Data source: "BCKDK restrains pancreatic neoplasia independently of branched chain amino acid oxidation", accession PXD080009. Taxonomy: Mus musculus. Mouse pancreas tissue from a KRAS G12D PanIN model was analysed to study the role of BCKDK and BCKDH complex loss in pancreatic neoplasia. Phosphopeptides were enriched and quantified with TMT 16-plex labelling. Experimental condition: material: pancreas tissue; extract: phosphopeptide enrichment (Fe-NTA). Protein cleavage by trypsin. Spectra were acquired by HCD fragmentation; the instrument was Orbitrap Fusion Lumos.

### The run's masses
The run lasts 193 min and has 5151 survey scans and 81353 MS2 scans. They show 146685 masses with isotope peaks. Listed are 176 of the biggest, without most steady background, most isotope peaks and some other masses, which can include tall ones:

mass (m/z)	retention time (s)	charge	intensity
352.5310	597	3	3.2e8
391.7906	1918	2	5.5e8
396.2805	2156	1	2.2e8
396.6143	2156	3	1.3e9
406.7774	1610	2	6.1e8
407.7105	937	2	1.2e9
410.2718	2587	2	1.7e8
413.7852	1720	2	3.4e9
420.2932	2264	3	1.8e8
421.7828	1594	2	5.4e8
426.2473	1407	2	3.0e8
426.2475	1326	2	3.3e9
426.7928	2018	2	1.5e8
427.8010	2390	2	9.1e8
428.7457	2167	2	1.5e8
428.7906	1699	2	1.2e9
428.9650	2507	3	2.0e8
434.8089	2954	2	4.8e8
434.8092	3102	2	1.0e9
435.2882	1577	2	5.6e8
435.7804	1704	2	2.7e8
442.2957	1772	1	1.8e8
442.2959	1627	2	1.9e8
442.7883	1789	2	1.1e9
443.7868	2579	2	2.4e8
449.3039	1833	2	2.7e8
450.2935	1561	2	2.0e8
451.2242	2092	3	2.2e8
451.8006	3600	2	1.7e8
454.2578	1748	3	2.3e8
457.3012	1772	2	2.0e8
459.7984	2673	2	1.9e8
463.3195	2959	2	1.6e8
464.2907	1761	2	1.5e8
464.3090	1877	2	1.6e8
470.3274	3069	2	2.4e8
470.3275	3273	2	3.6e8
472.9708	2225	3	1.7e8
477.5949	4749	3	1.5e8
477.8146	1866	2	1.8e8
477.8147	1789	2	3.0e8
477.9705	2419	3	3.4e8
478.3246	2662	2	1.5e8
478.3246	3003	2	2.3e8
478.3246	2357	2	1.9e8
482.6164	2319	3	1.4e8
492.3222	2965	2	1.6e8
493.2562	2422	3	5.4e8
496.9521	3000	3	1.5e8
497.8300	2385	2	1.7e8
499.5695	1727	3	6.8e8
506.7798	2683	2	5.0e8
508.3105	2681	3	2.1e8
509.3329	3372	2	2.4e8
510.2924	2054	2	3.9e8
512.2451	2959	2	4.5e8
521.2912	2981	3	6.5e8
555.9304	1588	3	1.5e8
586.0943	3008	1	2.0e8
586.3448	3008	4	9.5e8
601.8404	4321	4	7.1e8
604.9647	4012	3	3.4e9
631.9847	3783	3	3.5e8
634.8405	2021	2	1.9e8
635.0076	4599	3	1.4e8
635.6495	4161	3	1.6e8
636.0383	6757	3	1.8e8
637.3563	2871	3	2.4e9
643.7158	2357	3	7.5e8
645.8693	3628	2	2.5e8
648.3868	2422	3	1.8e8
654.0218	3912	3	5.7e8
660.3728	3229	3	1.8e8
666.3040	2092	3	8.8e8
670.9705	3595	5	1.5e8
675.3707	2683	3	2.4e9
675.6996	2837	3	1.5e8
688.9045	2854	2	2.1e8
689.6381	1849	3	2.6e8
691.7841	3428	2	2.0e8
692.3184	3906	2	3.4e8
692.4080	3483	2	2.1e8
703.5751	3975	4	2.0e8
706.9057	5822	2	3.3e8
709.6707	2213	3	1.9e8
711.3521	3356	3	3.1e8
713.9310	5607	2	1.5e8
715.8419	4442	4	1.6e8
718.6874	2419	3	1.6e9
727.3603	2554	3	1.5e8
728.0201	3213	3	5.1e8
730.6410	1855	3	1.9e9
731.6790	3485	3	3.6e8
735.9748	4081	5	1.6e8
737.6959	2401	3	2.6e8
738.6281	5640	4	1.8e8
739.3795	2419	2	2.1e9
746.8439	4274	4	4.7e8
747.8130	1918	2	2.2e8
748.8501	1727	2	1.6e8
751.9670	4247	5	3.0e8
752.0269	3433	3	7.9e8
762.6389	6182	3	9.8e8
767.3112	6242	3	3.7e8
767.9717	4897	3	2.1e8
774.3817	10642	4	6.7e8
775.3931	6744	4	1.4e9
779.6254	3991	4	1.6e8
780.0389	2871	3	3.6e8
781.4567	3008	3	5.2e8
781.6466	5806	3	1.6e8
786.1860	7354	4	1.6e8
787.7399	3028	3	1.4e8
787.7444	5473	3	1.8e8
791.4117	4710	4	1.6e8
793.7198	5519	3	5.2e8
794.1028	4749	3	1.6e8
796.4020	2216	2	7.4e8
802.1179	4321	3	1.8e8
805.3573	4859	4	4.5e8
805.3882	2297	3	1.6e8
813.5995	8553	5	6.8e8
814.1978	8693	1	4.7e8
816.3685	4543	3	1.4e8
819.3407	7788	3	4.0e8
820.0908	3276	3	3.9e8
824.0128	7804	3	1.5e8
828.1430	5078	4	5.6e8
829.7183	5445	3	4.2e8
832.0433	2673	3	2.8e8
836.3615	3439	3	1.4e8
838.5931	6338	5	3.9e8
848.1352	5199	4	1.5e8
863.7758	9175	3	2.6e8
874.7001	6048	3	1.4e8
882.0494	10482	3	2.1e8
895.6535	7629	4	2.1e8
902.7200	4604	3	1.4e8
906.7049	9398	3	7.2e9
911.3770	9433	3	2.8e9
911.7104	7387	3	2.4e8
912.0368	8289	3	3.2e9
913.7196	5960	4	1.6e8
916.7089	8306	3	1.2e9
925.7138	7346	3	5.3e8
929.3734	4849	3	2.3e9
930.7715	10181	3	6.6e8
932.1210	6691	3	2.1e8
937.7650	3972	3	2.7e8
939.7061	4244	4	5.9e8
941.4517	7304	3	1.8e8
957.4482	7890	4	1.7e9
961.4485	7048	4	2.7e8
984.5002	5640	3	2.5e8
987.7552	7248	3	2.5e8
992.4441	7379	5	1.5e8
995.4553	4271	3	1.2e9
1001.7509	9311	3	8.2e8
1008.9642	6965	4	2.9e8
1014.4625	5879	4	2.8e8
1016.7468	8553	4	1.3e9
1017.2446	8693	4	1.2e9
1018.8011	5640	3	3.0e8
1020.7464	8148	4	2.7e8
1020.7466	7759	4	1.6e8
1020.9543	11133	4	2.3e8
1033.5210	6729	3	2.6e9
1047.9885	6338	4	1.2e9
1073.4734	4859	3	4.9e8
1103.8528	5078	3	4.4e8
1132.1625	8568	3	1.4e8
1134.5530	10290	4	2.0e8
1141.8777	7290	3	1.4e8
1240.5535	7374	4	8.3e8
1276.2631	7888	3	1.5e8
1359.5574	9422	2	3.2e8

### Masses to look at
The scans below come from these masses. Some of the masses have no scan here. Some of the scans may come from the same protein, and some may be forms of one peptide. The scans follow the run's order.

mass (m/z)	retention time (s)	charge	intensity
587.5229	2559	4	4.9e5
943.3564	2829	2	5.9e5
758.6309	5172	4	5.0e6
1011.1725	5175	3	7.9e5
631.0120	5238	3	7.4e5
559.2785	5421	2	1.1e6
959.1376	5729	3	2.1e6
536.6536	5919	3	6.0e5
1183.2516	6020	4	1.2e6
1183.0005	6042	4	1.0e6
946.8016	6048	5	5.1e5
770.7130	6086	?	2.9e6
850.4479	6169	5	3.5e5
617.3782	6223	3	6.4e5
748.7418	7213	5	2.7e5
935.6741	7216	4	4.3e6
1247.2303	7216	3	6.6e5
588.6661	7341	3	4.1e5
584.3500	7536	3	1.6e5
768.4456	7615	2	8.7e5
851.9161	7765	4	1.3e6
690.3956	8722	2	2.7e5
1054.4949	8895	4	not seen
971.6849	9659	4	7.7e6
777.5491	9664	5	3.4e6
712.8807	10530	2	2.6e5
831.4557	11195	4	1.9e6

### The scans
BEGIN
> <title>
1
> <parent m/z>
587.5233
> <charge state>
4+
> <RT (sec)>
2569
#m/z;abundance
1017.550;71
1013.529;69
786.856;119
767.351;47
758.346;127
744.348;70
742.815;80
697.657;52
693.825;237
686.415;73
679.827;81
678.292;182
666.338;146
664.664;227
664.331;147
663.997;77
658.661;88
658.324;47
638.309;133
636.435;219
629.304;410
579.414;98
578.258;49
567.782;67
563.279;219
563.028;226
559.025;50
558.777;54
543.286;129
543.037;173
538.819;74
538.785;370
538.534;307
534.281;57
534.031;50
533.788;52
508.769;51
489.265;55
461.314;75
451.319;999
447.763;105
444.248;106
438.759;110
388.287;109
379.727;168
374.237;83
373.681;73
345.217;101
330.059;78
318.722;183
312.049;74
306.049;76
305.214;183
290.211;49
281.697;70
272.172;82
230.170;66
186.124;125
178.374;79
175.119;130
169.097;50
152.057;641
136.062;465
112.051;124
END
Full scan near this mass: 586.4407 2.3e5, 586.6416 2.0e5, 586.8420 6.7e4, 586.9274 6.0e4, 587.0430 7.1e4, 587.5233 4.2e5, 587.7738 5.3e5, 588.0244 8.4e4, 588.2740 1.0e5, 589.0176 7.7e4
Proposed sequence: none found

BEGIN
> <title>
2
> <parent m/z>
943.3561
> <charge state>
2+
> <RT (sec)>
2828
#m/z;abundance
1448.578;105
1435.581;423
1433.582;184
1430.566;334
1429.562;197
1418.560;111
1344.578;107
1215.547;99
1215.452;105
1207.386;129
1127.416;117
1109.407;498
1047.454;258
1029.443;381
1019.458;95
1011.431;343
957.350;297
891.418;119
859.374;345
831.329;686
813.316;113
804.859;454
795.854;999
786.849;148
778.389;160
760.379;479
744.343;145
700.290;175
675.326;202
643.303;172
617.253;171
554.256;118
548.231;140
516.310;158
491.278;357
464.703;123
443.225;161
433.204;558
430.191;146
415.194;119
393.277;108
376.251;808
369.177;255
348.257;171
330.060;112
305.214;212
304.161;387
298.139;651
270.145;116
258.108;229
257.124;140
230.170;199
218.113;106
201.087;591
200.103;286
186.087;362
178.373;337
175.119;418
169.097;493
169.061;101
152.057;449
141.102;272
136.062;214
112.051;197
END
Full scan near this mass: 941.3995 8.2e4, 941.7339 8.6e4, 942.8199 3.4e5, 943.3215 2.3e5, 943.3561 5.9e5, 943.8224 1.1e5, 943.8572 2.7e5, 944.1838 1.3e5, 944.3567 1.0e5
Proposed sequence: [+304.2071]-ADS[+79.9663]DSDST[+79.9663]PAEAGQA
Confidence: very low
Other candidates: [+304.2071]-ADS[+79.9663]DS[+79.9663]DSTPAEAGQA [very low]; [+304.2071]-ADS[+79.9663]DSDS[+79.9663]TPAEAGQA [very low]; [+304.2071]-ADSDS[+79.9663]DST[+79.9663]PAEAGQA [very low]
Labelled peaks (top candidate):
- 200.103: y2-H2O+
- 201.087: y2-NH3+
- 218.113: y2+
- 257.124: y3-H2O+
- 258.108: y3-NH3+
- 305.214: cleaved tag
- 348.257: a1+
- 376.251: b1+
- 491.278: b2+
- 643.303: y7+
- 675.326: b4-H3PO4+
- 957.350: b6-H2O+

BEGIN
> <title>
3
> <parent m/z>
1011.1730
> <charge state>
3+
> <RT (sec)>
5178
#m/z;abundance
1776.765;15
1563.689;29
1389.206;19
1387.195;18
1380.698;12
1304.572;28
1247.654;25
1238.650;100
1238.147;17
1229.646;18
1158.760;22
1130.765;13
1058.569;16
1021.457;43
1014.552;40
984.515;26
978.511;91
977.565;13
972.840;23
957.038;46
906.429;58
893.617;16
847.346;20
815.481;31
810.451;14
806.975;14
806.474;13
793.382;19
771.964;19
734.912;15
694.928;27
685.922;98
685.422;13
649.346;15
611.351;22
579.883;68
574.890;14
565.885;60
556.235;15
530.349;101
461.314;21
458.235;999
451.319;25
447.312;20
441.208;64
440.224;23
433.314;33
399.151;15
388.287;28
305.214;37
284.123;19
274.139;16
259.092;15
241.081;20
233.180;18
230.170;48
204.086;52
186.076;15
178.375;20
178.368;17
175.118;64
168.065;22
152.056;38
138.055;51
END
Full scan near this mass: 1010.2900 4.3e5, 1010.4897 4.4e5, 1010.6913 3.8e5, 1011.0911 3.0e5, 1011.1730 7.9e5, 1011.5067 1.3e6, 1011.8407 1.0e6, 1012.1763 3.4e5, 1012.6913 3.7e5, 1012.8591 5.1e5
Proposed sequence: [+304.2071]-RK[+304.2071]PS[+79.9663]VPDTASPADDSFVDPGER
Confidence: very high
Labelled peaks:
- 175.118: y1+
- 284.123: PAD internal
- 305.214: cleaved tag
- 399.151: PADD internal
- 440.224: y4-H2O+
- 441.208: y4-NH3+
- 447.312: b2++
- 458.235: y4+
- 461.314: b1+
- 530.349: b4-H3PO4++
- 556.235: y5-NH3+
- 579.883: b5-H3PO4++
- 685.922: b7-H3PO4++
- 734.912: b7++
- 771.964: b9-H3PO4++
- 815.481: b10-H3PO4++
- 893.617: b2+
- 906.429: y8+
- 957.038: b13-H3PO4++
- 978.511: prec-H3PO4+++
- 1014.552: b14-H3PO4++
- 1021.457: y9+
- 1158.760: b5-H3PO4+
- 1238.650: b18-H3PO4++
- 1304.572: y12+
- 1563.689: y15+

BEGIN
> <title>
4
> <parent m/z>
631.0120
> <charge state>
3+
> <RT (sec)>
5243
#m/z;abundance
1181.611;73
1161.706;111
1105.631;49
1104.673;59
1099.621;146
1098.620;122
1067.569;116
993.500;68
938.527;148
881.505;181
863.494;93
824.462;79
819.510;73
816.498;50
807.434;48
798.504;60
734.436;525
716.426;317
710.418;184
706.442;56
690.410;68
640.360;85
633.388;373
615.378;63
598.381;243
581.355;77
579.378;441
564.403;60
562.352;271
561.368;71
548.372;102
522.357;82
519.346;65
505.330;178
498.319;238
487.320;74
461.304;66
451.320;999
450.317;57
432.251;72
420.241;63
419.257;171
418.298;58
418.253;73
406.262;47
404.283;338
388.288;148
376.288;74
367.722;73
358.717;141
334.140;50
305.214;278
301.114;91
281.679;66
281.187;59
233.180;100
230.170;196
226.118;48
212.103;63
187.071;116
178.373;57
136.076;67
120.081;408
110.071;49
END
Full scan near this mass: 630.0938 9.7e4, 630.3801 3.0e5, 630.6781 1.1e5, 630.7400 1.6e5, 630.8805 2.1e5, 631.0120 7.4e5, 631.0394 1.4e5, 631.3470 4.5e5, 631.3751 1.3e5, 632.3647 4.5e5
Proposed sequence: [+304.2071]-VTQTFGENMQK[+304.2071]
Confidence: very high
Labelled peaks:
- 120.081: imm. F
- 187.071: GE internal
- 281.679: y2-NH3++
- 301.114: GEN internal
- 305.214: cleaved tag
- 334.140: FGE internal
- 376.288: a1+
- 404.283: b1+
- 451.320: y1+
- 487.320: b2-H2O+
- 505.330: b2+
- 561.368: y2-H2O+
- 562.352: y2-NH3+
- 579.378: y2+
- 615.378: b3-H2O+
- 633.388: b3+
- 706.442: a4+
- 710.418: y3+
- 716.426: b4-H2O+
- 734.436: b4+
- 807.434: y4-NH3+
- 824.462: y4+
- 863.494: b5-H2O+
- 881.505: b5+
- 938.527: b6+
- 993.500: y6-NH3+
- 1067.569: b7+
- 1181.611: b8+

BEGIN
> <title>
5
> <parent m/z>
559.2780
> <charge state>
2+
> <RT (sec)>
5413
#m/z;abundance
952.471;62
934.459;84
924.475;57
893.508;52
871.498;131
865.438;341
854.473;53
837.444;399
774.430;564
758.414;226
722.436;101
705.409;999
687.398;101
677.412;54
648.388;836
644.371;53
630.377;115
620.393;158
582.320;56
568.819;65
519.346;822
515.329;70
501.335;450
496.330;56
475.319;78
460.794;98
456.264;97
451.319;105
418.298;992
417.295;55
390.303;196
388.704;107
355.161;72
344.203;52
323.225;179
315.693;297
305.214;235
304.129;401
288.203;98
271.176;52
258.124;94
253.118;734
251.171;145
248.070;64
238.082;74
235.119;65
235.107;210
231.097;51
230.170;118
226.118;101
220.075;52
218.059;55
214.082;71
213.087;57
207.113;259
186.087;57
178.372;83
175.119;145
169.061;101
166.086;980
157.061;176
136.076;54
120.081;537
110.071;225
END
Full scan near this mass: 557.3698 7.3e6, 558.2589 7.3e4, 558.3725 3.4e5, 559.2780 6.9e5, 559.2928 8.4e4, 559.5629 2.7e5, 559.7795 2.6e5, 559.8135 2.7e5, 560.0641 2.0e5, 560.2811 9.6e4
Proposed sequence: [+304.2071]-LTEGC[+57.0215]SF
Confidence: very high
Labelled peaks:
- 120.081: imm. F
- 166.086: y1+
- 213.087: TE-H2O internal
- 218.059: GC[+57.0215] internal
- 220.075: C[+57.0215]S-CO internal
- 231.097: TE internal
- 235.107: y2-H2O+
- 248.070: C[+57.0215]S internal
- 253.118: y2+
- 305.214: cleaved tag
- 390.303: a1+
- 418.298: b1+
- 501.335: b2-H2O+
- 519.346: b2+
- 620.393: a3+
- 630.377: b3-H2O+
- 648.388: b3+
- 677.412: a4+
- 687.398: b4-H2O+
- 705.409: b4+
- 837.444: a5+
- 865.438: b5+
- 924.475: a6+
- 934.459: b6-H2O+
- 952.471: b6+

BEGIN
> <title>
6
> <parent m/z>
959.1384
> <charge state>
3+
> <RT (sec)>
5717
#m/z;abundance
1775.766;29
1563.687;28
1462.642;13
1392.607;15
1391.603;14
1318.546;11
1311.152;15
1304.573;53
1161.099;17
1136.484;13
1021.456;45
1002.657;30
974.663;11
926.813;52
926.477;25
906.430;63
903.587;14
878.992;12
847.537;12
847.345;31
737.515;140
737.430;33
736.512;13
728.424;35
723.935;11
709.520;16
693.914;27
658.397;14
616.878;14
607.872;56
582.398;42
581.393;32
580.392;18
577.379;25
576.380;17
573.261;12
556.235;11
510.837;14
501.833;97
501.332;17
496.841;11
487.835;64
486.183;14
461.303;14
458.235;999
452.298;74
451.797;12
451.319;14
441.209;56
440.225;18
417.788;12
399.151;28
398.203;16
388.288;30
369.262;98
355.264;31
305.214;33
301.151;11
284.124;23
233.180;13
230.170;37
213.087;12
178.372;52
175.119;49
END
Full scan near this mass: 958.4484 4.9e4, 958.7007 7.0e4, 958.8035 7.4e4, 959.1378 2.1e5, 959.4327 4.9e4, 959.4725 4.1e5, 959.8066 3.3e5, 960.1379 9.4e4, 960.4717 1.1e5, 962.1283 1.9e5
Against scan 3, the neutral mass is about 156.10 Da lighter. The peaks in common include that scan's y1+, y4+, y8+, y9+, y12+ and y15+. Moved by the same mass, divided by the ion's charge: that scan's b2+ to 737.515 (b1+ here), b2++ to 369.262 (b1++ here).
Proposed sequence: [+304.2071]-K[+304.2071]PS[+79.9663]VPDTASPADDSFVDPGER
Confidence: very high
Labelled peaks:
- 175.119: y1+
- 213.087: PD internal
- 284.124: PAD internal
- 305.214: cleaved tag
- 369.262: b1++
- 399.151: PADD internal
- 417.788: b2++
- 440.225: y4-H2O+
- 441.209: y4-NH3+
- 452.298: b3-H3PO4++
- 458.235: y4+
- 486.183: PADDS internal
- 501.833: b4-H3PO4++
- 556.235: y5-NH3+
- 573.261: y5+
- 607.872: b6-H3PO4++
- 658.397: b7-H3PO4++
- 693.914: b8-H3PO4++
- 709.520: a1+
- 737.430: b9-H3PO4++
- 737.515: b1+
- 878.992: b12-H3PO4++
- 903.587: b3-H3PO4+
- 906.430: y8+
- 926.477: prec-H3PO4+++
- 926.813: prec-H3PO4+++ isotope
- 1002.657: b4-H3PO4+
- 1021.456: y9+
- 1136.484: y10+
- 1304.573: y12+
- 1391.603: y13+
- 1392.607: y13+ isotope
- 1462.642: y14+
- 1563.687: y15+
- 1775.766: y17+

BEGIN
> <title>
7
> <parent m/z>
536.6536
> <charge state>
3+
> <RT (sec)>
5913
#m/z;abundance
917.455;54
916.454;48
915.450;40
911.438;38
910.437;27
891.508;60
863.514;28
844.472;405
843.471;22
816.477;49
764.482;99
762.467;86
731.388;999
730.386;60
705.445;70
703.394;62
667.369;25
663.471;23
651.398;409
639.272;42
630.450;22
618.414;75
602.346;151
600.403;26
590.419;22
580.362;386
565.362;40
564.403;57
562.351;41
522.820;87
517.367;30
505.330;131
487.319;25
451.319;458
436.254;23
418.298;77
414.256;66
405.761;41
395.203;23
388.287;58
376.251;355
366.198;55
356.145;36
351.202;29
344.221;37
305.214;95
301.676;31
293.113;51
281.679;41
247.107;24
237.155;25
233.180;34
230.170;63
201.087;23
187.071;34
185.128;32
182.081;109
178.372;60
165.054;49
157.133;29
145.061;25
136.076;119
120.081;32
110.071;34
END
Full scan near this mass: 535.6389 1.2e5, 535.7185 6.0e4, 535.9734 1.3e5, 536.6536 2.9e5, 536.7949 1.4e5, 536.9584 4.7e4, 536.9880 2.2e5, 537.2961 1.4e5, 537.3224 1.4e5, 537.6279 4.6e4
Proposed sequence: [+304.2071]-APEEILAEK[+304.2071]
Confidence: very high
Labelled peaks:
- 157.133: LA-CO internal
- 185.128: LA internal
- 201.087: AE internal
- 281.679: y2-H2O++
- 305.214: cleaved tag
- 356.145: PEE internal
- 376.251: b1+
- 451.319: y1+
- 562.351: y2-H2O+
- 580.362: y2+
- 602.346: b3+
- 651.398: y3+
- 703.394: a4+
- 731.388: b4+
- 764.482: y4+
- 816.477: a5+
- 844.472: b5+

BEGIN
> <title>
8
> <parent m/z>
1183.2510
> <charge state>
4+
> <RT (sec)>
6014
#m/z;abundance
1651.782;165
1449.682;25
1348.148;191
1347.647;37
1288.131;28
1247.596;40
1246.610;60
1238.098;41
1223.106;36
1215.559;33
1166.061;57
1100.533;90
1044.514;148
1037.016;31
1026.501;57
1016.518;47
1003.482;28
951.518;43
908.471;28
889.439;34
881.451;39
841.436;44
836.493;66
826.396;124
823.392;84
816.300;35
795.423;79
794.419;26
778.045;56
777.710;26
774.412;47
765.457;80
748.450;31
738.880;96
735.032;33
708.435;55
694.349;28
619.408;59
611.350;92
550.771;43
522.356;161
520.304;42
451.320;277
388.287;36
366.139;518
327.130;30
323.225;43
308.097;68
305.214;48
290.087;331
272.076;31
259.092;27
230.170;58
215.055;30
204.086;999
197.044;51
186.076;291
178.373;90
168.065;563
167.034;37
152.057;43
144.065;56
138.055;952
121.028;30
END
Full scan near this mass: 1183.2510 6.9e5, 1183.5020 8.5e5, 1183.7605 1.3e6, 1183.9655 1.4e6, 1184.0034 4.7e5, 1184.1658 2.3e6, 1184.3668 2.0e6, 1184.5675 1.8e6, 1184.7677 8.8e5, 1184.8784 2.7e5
Proposed sequence: [+304.2071]-N[+2236.7623]ATSYPPMC[+57.0215]SQDAGWAK[+304.2071] picked at isotope +1
Confidence: high
Labelled peaks:
- 138.055: ox HexNAc fragment
- 144.065: ox HexNAc fragment
- 168.065: ox HexNAc-2H2O
- 186.076: ox HexNAc-H2O
- 204.086: ox HexNAc
- 290.087: ox NeuGc-H2O
- 305.214: cleaved tag
- 308.097: ox NeuGc
- 366.139: ox HexHexNAc
- 451.320: y1+
- 522.356: y2+
- 708.435: y3+
- 765.457: y4+
- 826.396: y12++
- 836.493: y5+
- 841.436: b5+
- 951.518: y6+
- 1246.610: Y0++
- 1348.148: Y1++
- 1449.682: Y2++
- 1651.782: y12+

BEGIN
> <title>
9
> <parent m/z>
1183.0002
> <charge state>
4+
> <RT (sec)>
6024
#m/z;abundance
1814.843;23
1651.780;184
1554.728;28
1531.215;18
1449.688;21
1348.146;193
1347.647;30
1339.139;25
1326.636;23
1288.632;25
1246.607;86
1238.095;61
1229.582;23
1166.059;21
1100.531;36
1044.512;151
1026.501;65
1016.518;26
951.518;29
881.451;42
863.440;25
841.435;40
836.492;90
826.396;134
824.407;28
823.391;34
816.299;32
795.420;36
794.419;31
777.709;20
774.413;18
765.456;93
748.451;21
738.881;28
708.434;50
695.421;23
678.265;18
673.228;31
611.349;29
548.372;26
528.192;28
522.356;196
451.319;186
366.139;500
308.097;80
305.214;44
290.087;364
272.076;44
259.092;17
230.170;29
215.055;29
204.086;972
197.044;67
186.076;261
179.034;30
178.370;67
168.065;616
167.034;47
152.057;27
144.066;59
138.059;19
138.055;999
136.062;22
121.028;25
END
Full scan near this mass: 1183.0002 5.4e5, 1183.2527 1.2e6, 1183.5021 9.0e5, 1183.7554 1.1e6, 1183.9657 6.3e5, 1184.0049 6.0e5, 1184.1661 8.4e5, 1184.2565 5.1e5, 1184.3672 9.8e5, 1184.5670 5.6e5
Proposed sequence: [+304.2071]-N[+2236.7623]ATSYPPMC[+57.0215]SQDAGWAK[+304.2071]
Confidence: high
Labelled peaks:
- 138.055: ox HexNAc fragment
- 144.066: ox HexNAc fragment
- 168.065: ox HexNAc-2H2O
- 186.076: ox HexNAc-H2O
- 204.086: ox HexNAc
- 290.087: ox NeuGc-H2O
- 305.214: cleaved tag
- 308.097: ox NeuGc
- 366.139: ox HexHexNAc
- 451.319: y1+
- 522.356: y2+
- 528.192: ox Hex2HexNAc
- 708.434: y3+
- 765.456: y4+
- 824.407: b5-NH3+
- 826.396: y12++
- 836.492: y5+
- 841.435: b5+
- 951.518: y6+
- 1246.607: Y0++
- 1348.146: Y1++
- 1449.688: Y2++
- 1554.728: y11+
- 1651.780: y12+
- 1814.843: y13+

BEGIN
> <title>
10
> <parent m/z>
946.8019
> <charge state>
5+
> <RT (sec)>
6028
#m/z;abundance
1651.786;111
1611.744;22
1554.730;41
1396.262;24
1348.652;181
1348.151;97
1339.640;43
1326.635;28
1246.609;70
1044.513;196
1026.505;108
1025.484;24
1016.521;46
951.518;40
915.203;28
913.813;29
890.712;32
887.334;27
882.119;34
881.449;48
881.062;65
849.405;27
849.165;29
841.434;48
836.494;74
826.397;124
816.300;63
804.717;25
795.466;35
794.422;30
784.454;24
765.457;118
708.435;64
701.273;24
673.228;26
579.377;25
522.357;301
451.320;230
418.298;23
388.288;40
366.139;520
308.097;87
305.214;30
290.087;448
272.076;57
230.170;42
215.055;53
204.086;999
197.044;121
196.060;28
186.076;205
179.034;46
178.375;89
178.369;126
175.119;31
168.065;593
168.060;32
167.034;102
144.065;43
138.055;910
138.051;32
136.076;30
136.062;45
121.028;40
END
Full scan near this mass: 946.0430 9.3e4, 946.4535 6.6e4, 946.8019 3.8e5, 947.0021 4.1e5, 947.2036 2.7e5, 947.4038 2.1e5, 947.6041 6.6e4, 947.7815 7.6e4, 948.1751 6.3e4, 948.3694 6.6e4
Proposed sequence: [+304.2071]-N[+2236.7623]ATSYPPMC[+57.0215]SQDAGWAK[+304.2071] picked at isotope +1
Confidence: high
Labelled peaks:
- 136.076: imm. Y
- 138.055: ox HexNAc fragment
- 144.065: ox HexNAc fragment
- 168.065: ox HexNAc-2H2O
- 186.076: ox HexNAc-H2O
- 204.086: ox HexNAc
- 290.087: ox NeuGc-H2O
- 305.214: cleaved tag
- 308.097: ox NeuGc
- 366.139: ox HexHexNAc
- 451.320: y1+
- 522.357: y2+
- 701.273: PPMC[+57.0215]SQ internal
- 708.435: y3+
- 765.457: y4+
- 826.397: y12++
- 836.494: y5+
- 841.434: b5+
- 951.518: y6+
- 1246.609: Y0++
- 1348.151: Y1++
- 1348.652: Y1++ isotope
- 1554.730: y11+
- 1611.744: Y4++
- 1651.786: y12+

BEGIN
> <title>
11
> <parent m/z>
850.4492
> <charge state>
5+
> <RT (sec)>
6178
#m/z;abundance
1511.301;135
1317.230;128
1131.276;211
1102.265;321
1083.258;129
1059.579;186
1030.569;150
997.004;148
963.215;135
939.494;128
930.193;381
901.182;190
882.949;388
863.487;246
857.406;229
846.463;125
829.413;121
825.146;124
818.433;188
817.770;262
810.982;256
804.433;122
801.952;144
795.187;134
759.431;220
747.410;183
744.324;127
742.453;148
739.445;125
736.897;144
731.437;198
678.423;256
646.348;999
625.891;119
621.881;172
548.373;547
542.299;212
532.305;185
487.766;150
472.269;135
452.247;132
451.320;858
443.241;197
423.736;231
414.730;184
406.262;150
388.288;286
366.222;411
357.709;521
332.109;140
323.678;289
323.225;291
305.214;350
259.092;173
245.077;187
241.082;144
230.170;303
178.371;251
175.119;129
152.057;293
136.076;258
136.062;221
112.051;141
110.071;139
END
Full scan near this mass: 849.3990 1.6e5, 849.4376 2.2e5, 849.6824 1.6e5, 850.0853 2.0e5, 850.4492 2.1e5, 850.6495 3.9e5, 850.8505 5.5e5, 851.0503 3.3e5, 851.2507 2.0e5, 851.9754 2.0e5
Proposed sequence: [+304.2071]-TGS[+79.9663]NISGASSDVSLDEQYK[+304.2071]HQLEETK[+304.2071]K[+304.2071]
Confidence: very high
Labelled peaks:
- 110.071: imm. H
- 136.076: imm. Y
- 241.082: EE-H2O internal
- 245.077: DE internal
- 259.092: EE internal
- 305.214: cleaved tag
- 406.262: b1+
- 451.320: y1+
- 532.305: b3-H3PO4+
- 621.881: y5++
- 646.348: b4-H3PO4+
- 678.423: y6++
- 739.445: y10+++
- 742.453: y7++
- 744.324: b4+
- 759.431: b5-H3PO4+
- 810.982: y8++
- 825.146: y12+++
- 829.413: a5+
- 846.463: b6-H3PO4+
- 857.406: b5+
- 863.487: y13+++
- 901.182: y14+++
- 930.193: y15+++
- 963.215: y16+++
- 1030.569: y18+++
- 1059.579: y19+++
- 1083.258: y20+++
- 1102.265: y21+++
- 1131.276: y22+++

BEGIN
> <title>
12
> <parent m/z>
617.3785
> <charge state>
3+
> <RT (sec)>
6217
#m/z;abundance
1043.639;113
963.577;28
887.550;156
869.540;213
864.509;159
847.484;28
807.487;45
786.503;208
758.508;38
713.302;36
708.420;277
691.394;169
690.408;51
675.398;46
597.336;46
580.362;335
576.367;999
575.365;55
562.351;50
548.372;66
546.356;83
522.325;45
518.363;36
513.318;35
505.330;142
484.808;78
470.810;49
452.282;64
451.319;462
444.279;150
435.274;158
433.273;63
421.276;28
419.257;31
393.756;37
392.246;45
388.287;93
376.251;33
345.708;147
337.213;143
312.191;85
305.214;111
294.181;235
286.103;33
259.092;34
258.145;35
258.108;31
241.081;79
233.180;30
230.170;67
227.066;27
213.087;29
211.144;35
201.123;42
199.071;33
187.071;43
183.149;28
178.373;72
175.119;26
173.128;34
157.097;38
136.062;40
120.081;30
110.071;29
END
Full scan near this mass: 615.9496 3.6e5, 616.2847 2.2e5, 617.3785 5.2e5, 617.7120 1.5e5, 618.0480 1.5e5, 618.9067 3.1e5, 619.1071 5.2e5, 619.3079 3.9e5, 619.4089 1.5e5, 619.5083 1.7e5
Proposed sequence: [+304.2071]-SLAPLTVGVQEK[+304.2071]
Confidence: very high
Labelled peaks:
- 157.097: VG internal
- 173.128: TV-CO internal
- 183.149: PL-CO internal
- 201.123: TV internal
- 211.144: PL internal
- 258.108: QE internal
- 258.145: TVG internal
- 294.181: PLT-H2O internal
- 305.214: cleaved tag
- 312.191: PLT internal
- 345.708: y3-H2O++
- 392.246: b1+
- 451.319: y1+
- 505.330: b2+
- 548.372: a3+
- 562.351: y2-H2O+
- 576.367: b3+
- 580.362: y2+
- 690.408: y3-H2O+
- 691.394: y3-NH3+
- 708.420: y3+
- 758.508: a5+
- 786.503: b5+
- 807.487: y4+
- 847.484: y5-NH3+
- 864.509: y5+
- 869.540: b6-H2O+
- 887.550: b6+
- 963.577: y6+
- 1043.639: b8+

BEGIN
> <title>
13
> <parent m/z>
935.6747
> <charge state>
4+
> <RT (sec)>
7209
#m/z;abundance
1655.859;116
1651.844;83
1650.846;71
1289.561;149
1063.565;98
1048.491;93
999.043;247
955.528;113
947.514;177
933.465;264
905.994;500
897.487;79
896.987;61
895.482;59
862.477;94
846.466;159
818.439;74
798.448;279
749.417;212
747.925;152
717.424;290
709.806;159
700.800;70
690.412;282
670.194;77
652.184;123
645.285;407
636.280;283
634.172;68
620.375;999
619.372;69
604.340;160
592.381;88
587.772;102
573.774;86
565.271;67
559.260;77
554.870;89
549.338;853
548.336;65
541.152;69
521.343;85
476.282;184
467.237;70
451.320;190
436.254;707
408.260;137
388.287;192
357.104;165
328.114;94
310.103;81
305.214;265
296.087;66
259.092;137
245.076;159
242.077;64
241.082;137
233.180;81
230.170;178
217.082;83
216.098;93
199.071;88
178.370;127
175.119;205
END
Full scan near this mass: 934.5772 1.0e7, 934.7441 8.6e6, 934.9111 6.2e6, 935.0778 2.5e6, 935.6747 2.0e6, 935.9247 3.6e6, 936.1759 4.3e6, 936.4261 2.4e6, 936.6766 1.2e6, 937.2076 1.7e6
Proposed sequence: [+304.2071]-MLAES[+79.9663]DDS[+79.9663]GDEESVSQTDK[+304.2071]TELQSTLR
Confidence: very high
Labelled peaks:
- 175.119: y1+
- 199.071: ES-H2O internal
- 216.098: SQ internal
- 217.082: ES internal
- 241.082: EE-H2O internal
- 245.076: DE internal
- 259.092: EE internal
- 305.214: cleaved tag
- 408.260: a1+
- 436.254: b1+
- 476.282: y4+
- 521.343: a2+
- 548.336: DK[+304.2071] internal
- 549.338: b2+
- 592.381: a3+
- 604.340: y5+
- 620.375: b3+
- 690.412: y9++
- 717.424: y6+
- 747.925: y10++
- 749.417: b4+
- 798.448: y11++
- 818.439: b5-H3PO4+
- 846.466: y7+
- 862.477: y12++
- 896.987: y13-H2O++
- 897.487: y13-NH3++
- 905.994: y13++
- 933.465: b6-H3PO4+
- 947.514: y8+
- 955.528: y14++
- 999.043: y15++
- 1048.491: b7-H3PO4+
- 1063.565: y16++

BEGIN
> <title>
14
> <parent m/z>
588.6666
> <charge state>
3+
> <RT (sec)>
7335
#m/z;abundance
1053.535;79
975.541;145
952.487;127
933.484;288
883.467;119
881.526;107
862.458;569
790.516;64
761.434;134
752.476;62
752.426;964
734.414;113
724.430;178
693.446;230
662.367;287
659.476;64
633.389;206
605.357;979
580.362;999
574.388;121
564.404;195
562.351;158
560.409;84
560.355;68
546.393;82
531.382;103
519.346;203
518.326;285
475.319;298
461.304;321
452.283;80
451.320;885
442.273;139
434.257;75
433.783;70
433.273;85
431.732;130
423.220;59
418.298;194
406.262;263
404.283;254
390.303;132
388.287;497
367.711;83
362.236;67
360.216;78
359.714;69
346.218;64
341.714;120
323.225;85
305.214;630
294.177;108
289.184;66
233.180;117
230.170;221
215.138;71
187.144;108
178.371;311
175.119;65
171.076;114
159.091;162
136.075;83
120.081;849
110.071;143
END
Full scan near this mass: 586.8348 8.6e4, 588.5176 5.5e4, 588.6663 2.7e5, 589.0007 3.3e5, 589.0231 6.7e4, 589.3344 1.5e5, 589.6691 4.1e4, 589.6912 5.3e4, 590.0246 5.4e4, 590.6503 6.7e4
Proposed sequence: [+304.2071]-VNSFMSTLEK[+304.2071]
Confidence: very high
Labelled peaks:
- 120.081: imm. F
- 187.144: TL-CO internal
- 215.138: TL internal
- 305.214: cleaved tag
- 404.283: b1+
- 451.320: y1+
- 518.326: b2+
- 562.351: y2-H2O+
- 580.362: y2+
- 605.357: b3+
- 693.446: y3+
- 724.430: a4+
- 734.414: b4-H2O+
- 752.426: b4+
- 881.526: y5+
- 883.467: b5+
- 952.487: b6-H2O+
- 1053.535: b7-H2O+

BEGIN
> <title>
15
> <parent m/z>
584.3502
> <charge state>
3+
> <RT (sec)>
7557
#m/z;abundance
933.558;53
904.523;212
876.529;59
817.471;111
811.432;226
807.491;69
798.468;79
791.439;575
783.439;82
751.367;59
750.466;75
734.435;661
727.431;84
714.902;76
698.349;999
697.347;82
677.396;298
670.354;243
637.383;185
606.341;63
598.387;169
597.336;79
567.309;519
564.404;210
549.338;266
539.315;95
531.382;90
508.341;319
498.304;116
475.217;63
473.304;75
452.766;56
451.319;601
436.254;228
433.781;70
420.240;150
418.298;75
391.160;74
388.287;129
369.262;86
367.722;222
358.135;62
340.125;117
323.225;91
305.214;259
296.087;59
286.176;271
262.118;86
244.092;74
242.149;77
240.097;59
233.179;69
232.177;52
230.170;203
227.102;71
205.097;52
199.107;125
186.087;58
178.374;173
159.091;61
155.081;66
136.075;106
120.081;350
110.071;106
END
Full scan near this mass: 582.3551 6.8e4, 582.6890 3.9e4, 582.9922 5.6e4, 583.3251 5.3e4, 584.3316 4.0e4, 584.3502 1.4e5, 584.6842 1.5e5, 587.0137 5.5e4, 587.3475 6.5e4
Proposed sequence: [+304.2071]-MLQNLLPEGK[+304.2071]
Confidence: very high
Labelled peaks:
- 305.214: cleaved tag
- 367.722: y4++
- 436.254: b1+
- 451.319: y1+
- 508.341: y2+
- 549.338: b2+
- 637.383: y3+
- 677.396: b3+
- 734.435: y4+
- 791.439: b4+
- 876.529: a5+
- 904.523: b5+

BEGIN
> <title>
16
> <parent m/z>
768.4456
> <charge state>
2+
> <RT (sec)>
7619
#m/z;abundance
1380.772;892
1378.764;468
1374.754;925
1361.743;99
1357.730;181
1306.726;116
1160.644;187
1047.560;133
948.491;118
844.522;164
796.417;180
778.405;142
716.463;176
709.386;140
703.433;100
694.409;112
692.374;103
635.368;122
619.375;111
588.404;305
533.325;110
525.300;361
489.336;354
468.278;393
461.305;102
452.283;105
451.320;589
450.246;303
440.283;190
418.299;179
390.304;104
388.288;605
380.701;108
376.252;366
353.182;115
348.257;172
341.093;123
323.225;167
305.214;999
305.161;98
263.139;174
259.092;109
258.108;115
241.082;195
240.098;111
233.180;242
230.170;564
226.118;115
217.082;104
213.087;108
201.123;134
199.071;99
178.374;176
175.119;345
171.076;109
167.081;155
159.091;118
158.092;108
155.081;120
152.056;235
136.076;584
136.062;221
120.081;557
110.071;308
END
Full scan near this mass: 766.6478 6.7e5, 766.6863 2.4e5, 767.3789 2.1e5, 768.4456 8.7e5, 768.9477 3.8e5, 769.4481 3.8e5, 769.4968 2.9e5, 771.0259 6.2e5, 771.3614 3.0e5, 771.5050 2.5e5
Proposed sequence: [+304.2071]-ALVQQLEQFR
Confidence: very high
Labelled peaks:
- 120.081: imm. F
- 158.092: y1-NH3+
- 175.119: y1+
- 305.161: y2-NH3+
- 305.214: cleaved tag
- 348.257: a1+
- 376.252: b1+
- 450.246: y3+
- 489.336: b2+
- 588.404: b3+
- 692.374: y5+
- 716.463: b4+
- 844.522: b5+
- 948.491: y7+
- 1047.560: y8+
- 1160.644: y9+

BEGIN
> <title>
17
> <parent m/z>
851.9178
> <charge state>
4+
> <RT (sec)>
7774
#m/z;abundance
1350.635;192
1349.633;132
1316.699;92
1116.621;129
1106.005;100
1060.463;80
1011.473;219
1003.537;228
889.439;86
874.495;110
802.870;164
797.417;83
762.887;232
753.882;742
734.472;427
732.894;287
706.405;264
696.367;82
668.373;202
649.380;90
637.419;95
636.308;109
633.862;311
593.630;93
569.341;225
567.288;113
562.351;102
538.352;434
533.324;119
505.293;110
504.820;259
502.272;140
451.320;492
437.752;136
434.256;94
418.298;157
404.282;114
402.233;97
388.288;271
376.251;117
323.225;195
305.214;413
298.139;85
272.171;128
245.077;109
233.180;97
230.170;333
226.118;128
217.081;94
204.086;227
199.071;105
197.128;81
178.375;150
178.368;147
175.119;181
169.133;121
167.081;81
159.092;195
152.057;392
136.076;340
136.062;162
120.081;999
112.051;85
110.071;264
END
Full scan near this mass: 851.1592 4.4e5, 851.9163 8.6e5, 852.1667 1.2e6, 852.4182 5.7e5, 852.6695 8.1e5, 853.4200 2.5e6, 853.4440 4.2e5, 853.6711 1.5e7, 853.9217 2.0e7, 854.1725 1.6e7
Proposed sequence: [+304.2071]-LSGSGPAELAELSAGEDDELES[+79.9663]EPVSK[+304.2071]
Confidence: low
Other candidates: [+304.2071]-LSGSGPAELAELS[+79.9663]AGEDDELESEPVSK[+304.2071] [low]
Labelled peaks (top candidate):
- 226.118: GPA internal
- 298.139: PAE internal
- 305.214: cleaved tag
- 418.298: b1+
- 451.320: y1+
- 538.352: y2+
- 562.351: b3+
- 637.419: y3+
- 649.380: b4+
- 706.405: b5+
- 734.472: y4+
- 874.495: b7+
- 1003.537: b8+
- 1116.621: b9+
- 1316.699: b11+

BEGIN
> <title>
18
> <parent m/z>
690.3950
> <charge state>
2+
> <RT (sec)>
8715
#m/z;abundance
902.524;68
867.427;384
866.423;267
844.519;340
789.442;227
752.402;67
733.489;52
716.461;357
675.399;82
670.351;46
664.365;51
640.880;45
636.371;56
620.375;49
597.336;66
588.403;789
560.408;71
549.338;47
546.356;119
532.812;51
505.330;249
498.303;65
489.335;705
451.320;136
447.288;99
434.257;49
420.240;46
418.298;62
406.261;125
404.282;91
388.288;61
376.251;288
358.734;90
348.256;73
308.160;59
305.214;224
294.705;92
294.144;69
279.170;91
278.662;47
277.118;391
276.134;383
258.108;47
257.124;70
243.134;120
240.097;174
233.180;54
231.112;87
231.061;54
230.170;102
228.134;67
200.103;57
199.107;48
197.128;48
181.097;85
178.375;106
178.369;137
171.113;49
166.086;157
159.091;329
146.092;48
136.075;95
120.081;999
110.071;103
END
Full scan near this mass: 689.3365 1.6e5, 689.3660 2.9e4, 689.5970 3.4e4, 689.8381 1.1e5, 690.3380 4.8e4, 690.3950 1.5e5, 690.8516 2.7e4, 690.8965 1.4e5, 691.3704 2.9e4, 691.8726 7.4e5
Relative to scan 16, the neutral mass is about 156.10 Da lighter. Recurring here: scan 16's b1+, b2+, b3+, b4+ and b5+. Moved by the same mass: that scan's y3+ to 294.144 (y2+ here).
Proposed sequence: [+304.2071]-ALVQQLEQF
Confidence: very high
Labelled peaks:
- 120.081: imm. F
- 166.086: y1+
- 228.134: VQ internal
- 240.097: EQ-H2O internal
- 243.134: LE internal
- 257.124: QQ internal
- 258.108: EQ internal
- 276.134: y2-H2O+
- 277.118: y2-NH3+
- 294.144: y2+
- 305.214: cleaved tag
- 348.256: a1+
- 376.251: b1+
- 489.335: b2+
- 560.408: a3+
- 588.403: b3+
- 716.461: b4+
- 844.519: b5+

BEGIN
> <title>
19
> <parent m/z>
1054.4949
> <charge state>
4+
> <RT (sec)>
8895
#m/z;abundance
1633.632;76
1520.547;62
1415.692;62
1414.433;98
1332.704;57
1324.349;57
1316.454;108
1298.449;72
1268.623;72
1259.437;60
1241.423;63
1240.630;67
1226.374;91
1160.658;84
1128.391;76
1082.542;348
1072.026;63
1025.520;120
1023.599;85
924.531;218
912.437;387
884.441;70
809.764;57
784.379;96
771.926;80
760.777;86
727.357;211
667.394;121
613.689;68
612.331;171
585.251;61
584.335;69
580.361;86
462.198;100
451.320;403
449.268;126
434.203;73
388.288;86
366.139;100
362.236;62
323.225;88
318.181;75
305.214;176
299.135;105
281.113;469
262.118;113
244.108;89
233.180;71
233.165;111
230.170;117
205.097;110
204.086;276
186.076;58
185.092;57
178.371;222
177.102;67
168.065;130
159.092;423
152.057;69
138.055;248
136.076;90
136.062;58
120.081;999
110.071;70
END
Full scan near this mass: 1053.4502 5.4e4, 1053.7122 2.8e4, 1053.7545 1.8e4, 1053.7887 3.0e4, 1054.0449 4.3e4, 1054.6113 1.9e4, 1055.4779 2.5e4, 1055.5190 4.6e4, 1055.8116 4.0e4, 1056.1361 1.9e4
Proposed sequence: [+304.2071]-GSYNGQIGWFPSNYVTEEGDS[+79.9663]PLGDHVGSLSEK[+304.2071]
Confidence: moderate
Other candidates: [+304.2071]-GSYNGQIGWFPSNYVT[+79.9663]EEGDSPLGDHVGSLSEK[+304.2071] [very low]
Labelled peaks (top candidate):
- 110.071: imm. H
- 120.081: imm. F
- 136.076: imm. Y
- 159.092: imm. W
- 299.135: PSN internal
- 305.214: cleaved tag
- 362.236: b1+
- 449.268: b2+
- 451.320: y1+
- 462.198: PSNY internal
- 580.361: y2+
- 584.335: a3+
- 612.331: b3+
- 667.394: y3+
- 771.926: y12++
- 924.531: y6+
- 1023.599: y7+
- 1072.026: y18-H3PO4++
- 1160.658: y8+
- 1332.704: y10+

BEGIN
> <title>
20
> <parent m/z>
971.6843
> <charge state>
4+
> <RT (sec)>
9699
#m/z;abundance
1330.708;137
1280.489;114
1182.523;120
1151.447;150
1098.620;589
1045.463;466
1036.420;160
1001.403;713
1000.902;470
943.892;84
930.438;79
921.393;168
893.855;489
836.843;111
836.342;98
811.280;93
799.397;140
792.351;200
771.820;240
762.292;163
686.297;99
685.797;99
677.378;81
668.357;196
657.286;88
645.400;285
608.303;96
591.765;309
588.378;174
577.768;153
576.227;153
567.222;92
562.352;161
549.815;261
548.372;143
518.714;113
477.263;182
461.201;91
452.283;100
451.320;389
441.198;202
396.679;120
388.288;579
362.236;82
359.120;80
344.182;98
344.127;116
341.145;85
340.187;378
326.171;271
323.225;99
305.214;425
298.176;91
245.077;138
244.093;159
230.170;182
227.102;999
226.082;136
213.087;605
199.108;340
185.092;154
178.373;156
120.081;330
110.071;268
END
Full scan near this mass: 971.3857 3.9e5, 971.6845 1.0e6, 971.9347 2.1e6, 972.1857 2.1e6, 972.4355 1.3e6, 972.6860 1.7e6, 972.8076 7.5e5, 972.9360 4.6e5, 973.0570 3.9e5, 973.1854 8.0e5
Proposed sequence: [+304.2071]-GDMS[+79.9663]DEDDENEFFDAPEIITMPENLGHK[+304.2071]
Confidence: high
Labelled peaks:
- 110.071: imm. H
- 120.081: imm. F
- 305.214: cleaved tag
- 340.187: PEI internal
- 341.145: PEN internal
- 359.120: DEN internal
- 362.236: b1+
- 451.320: y1+
- 477.263: b2+
- 549.815: y7++
- 588.378: y2+
- 608.303: b3+
- 645.400: y3+
- 792.351: b5-H3PO4+
- 921.393: b6-H3PO4+
- 1036.420: b7-H3PO4+
- 1098.620: y7+
- 1151.447: b8-H3PO4+
- 1280.489: b9-H3PO4+
- 1330.708: y9+

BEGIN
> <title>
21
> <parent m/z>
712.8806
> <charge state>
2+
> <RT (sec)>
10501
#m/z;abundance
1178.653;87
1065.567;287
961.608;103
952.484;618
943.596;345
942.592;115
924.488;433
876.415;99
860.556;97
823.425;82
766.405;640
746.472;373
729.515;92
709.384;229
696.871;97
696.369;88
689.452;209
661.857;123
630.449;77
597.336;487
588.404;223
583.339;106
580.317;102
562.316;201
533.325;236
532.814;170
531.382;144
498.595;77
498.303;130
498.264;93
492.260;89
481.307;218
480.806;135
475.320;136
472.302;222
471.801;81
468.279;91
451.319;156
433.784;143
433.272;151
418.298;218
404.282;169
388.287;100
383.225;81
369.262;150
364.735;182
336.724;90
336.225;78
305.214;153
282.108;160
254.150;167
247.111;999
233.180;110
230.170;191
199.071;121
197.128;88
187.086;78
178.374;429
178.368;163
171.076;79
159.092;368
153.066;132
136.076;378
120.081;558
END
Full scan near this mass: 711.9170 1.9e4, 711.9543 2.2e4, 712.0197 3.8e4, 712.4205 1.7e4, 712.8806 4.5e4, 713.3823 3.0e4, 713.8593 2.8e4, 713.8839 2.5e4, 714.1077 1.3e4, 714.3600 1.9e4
Proposed sequence: [+304.2071]-QEFGWIIPM
Confidence: very high
Labelled peaks:
- 120.081: imm. F
- 159.092: imm. W
- 247.111: y2+
- 305.214: cleaved tag
- 433.272: b1+
- 562.316: b2+
- 709.384: b3+
- 766.405: b4+
- 924.488: a5+
- 952.484: b5+
- 1065.567: b6+
- 1178.653: b7+

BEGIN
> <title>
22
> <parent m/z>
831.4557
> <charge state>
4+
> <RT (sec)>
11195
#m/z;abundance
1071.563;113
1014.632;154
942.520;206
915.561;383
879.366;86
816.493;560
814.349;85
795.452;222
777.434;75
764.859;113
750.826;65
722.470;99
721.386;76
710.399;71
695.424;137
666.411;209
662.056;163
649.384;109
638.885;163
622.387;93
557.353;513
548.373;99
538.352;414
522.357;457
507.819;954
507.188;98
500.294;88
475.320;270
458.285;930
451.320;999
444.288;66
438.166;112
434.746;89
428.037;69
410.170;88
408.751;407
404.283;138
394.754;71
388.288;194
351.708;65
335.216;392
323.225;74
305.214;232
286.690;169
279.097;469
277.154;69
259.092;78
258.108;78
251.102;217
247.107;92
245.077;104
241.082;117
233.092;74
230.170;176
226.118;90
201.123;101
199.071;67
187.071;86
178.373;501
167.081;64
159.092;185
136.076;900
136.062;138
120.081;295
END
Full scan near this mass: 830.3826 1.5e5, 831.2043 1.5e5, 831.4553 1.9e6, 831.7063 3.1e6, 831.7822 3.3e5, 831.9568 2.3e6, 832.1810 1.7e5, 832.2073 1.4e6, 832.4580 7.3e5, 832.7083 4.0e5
Proposed sequence: [+304.2071]-VAPPFVVVYLIYTWGNQEFEQSK[+304.2071]
Confidence: very high
Labelled peaks:
- 120.081: imm. F
- 136.076: imm. Y
- 159.092: imm. W
- 305.214: cleaved tag
- 404.283: b1+
- 451.320: y1+
- 475.320: b2+
- 538.352: y2+
- 649.384: y3-NH3+
- 666.411: y3+
- 795.452: y4+
- 816.493: b5+
- 915.561: b6+
- 942.520: y5+
- 1014.632: b7+
- 1071.563: y6+

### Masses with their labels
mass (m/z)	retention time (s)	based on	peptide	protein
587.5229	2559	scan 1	unknown	-
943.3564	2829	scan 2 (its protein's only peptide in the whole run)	[+304.2071]-ADS[+79.9663]DSDST[+79.9663]PAEAGQA (only a guess)	Zhx2, if the peptide is right (rests on one peptide)
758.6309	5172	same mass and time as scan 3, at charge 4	[+304.2071]-RK[+304.2071]PS[+79.9663]VPDTASPADDSFVDPGER	Nck1
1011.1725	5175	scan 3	[+304.2071]-RK[+304.2071]PS[+79.9663]VPDTASPADDSFVDPGER	Nck1
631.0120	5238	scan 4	[+304.2071]-VTQTFGENMQK[+304.2071]	Apoa4
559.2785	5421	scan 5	[+304.2071]-LTEGC[+57.0215]SF	Rps27 (or a close relative)
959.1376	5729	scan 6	[+304.2071]-K[+304.2071]PS[+79.9663]VPDTASPADDSFVDPGER	Nck1
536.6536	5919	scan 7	[+304.2071]-APEEILAEK[+304.2071]	Ces1c (or a close relative)
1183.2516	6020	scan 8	[+304.2071]-N[+2236.7623]ATSYPPMC[+57.0215]SQDAGWAK[+304.2071] picked at isotope +1	Ces1c
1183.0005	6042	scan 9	[+304.2071]-N[+2236.7623]ATSYPPMC[+57.0215]SQDAGWAK[+304.2071]	Ces1c
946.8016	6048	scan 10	[+304.2071]-N[+2236.7623]ATSYPPMC[+57.0215]SQDAGWAK[+304.2071] picked at isotope +1	Ces1c
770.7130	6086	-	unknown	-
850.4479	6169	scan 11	[+304.2071]-TGS[+79.9663]NISGASSDVSLDEQYK[+304.2071]HQLEETK[+304.2071]K[+304.2071]	Osbp
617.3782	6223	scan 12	[+304.2071]-SLAPLTVGVQEK[+304.2071]	Apoa4
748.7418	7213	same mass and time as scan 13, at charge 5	[+304.2071]-MLAES[+79.9663]DDS[+79.9663]GDEESVSQTDK[+304.2071]TELQSTLR	Osbp
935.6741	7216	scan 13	[+304.2071]-MLAES[+79.9663]DDS[+79.9663]GDEESVSQTDK[+304.2071]TELQSTLR	Osbp
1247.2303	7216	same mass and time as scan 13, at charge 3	[+304.2071]-MLAES[+79.9663]DDS[+79.9663]GDEESVSQTDK[+304.2071]TELQSTLR	Osbp
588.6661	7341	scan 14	[+304.2071]-VNSFMSTLEK[+304.2071]	Apoa4
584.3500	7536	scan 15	[+304.2071]-MLQNLLPEGK[+304.2071]	Ces1c
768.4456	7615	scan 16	[+304.2071]-ALVQQLEQFR	Apoa4
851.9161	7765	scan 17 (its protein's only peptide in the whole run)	[+304.2071]-LSGSGPAELAELSAGEDDELES[+79.9663]EPVSK[+304.2071] (site uncertain)	Arhgap9 (rests on one peptide)
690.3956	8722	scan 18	[+304.2071]-ALVQQLEQF	Apoa4
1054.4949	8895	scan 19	[+304.2071]-GSYNGQIGWFPSNYVTEEGDS[+79.9663]PLGDHVGSLSEK[+304.2071] (site uncertain)	Nck1
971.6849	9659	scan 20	[+304.2071]-GDMS[+79.9663]DEDDENEFFDAPEIITMPENLGHK[+304.2071]	Osbp
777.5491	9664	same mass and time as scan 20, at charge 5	[+304.2071]-GDMS[+79.9663]DEDDENEFFDAPEIITMPENLGHK[+304.2071]	Osbp
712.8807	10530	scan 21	[+304.2071]-QEFGWIIPM	Ces1c
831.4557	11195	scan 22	[+304.2071]-VAPPFVVVYLIYTWGNQEFEQSK[+304.2071]	Uqcrq

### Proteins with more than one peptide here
- Scans 3, 6 and 19: 3 peptides of SH2/SH3 adapter protein Nck1 (Nck1, Q99M51). These scans cover residues 82-103 and 146-178 of its 377 residues.
- Scans 4, 12, 14, 16 and 18: 5 peptides of Apolipoprotein A-IV (Apoa4, P06728). These scans cover residues 120-130, 222-233, 317-326 and 351-360 of its 395 residues.
- Scans 7, 8, 9, 10, 15 and 21: 4 peptides of Carboxylesterase 1C (Ces1c, P23953). These scans cover residues 79-95, 319-327 and 341-359 of its 554 residues. 1 of the peptides could also come from a close relative.
- Scans 11, 13 and 20: 3 peptides of Oxysterol-binding protein 1 (Osbp, Q3B7Z2). These scans cover residues 184-210, 346-373 and 375-401 of its 805 residues.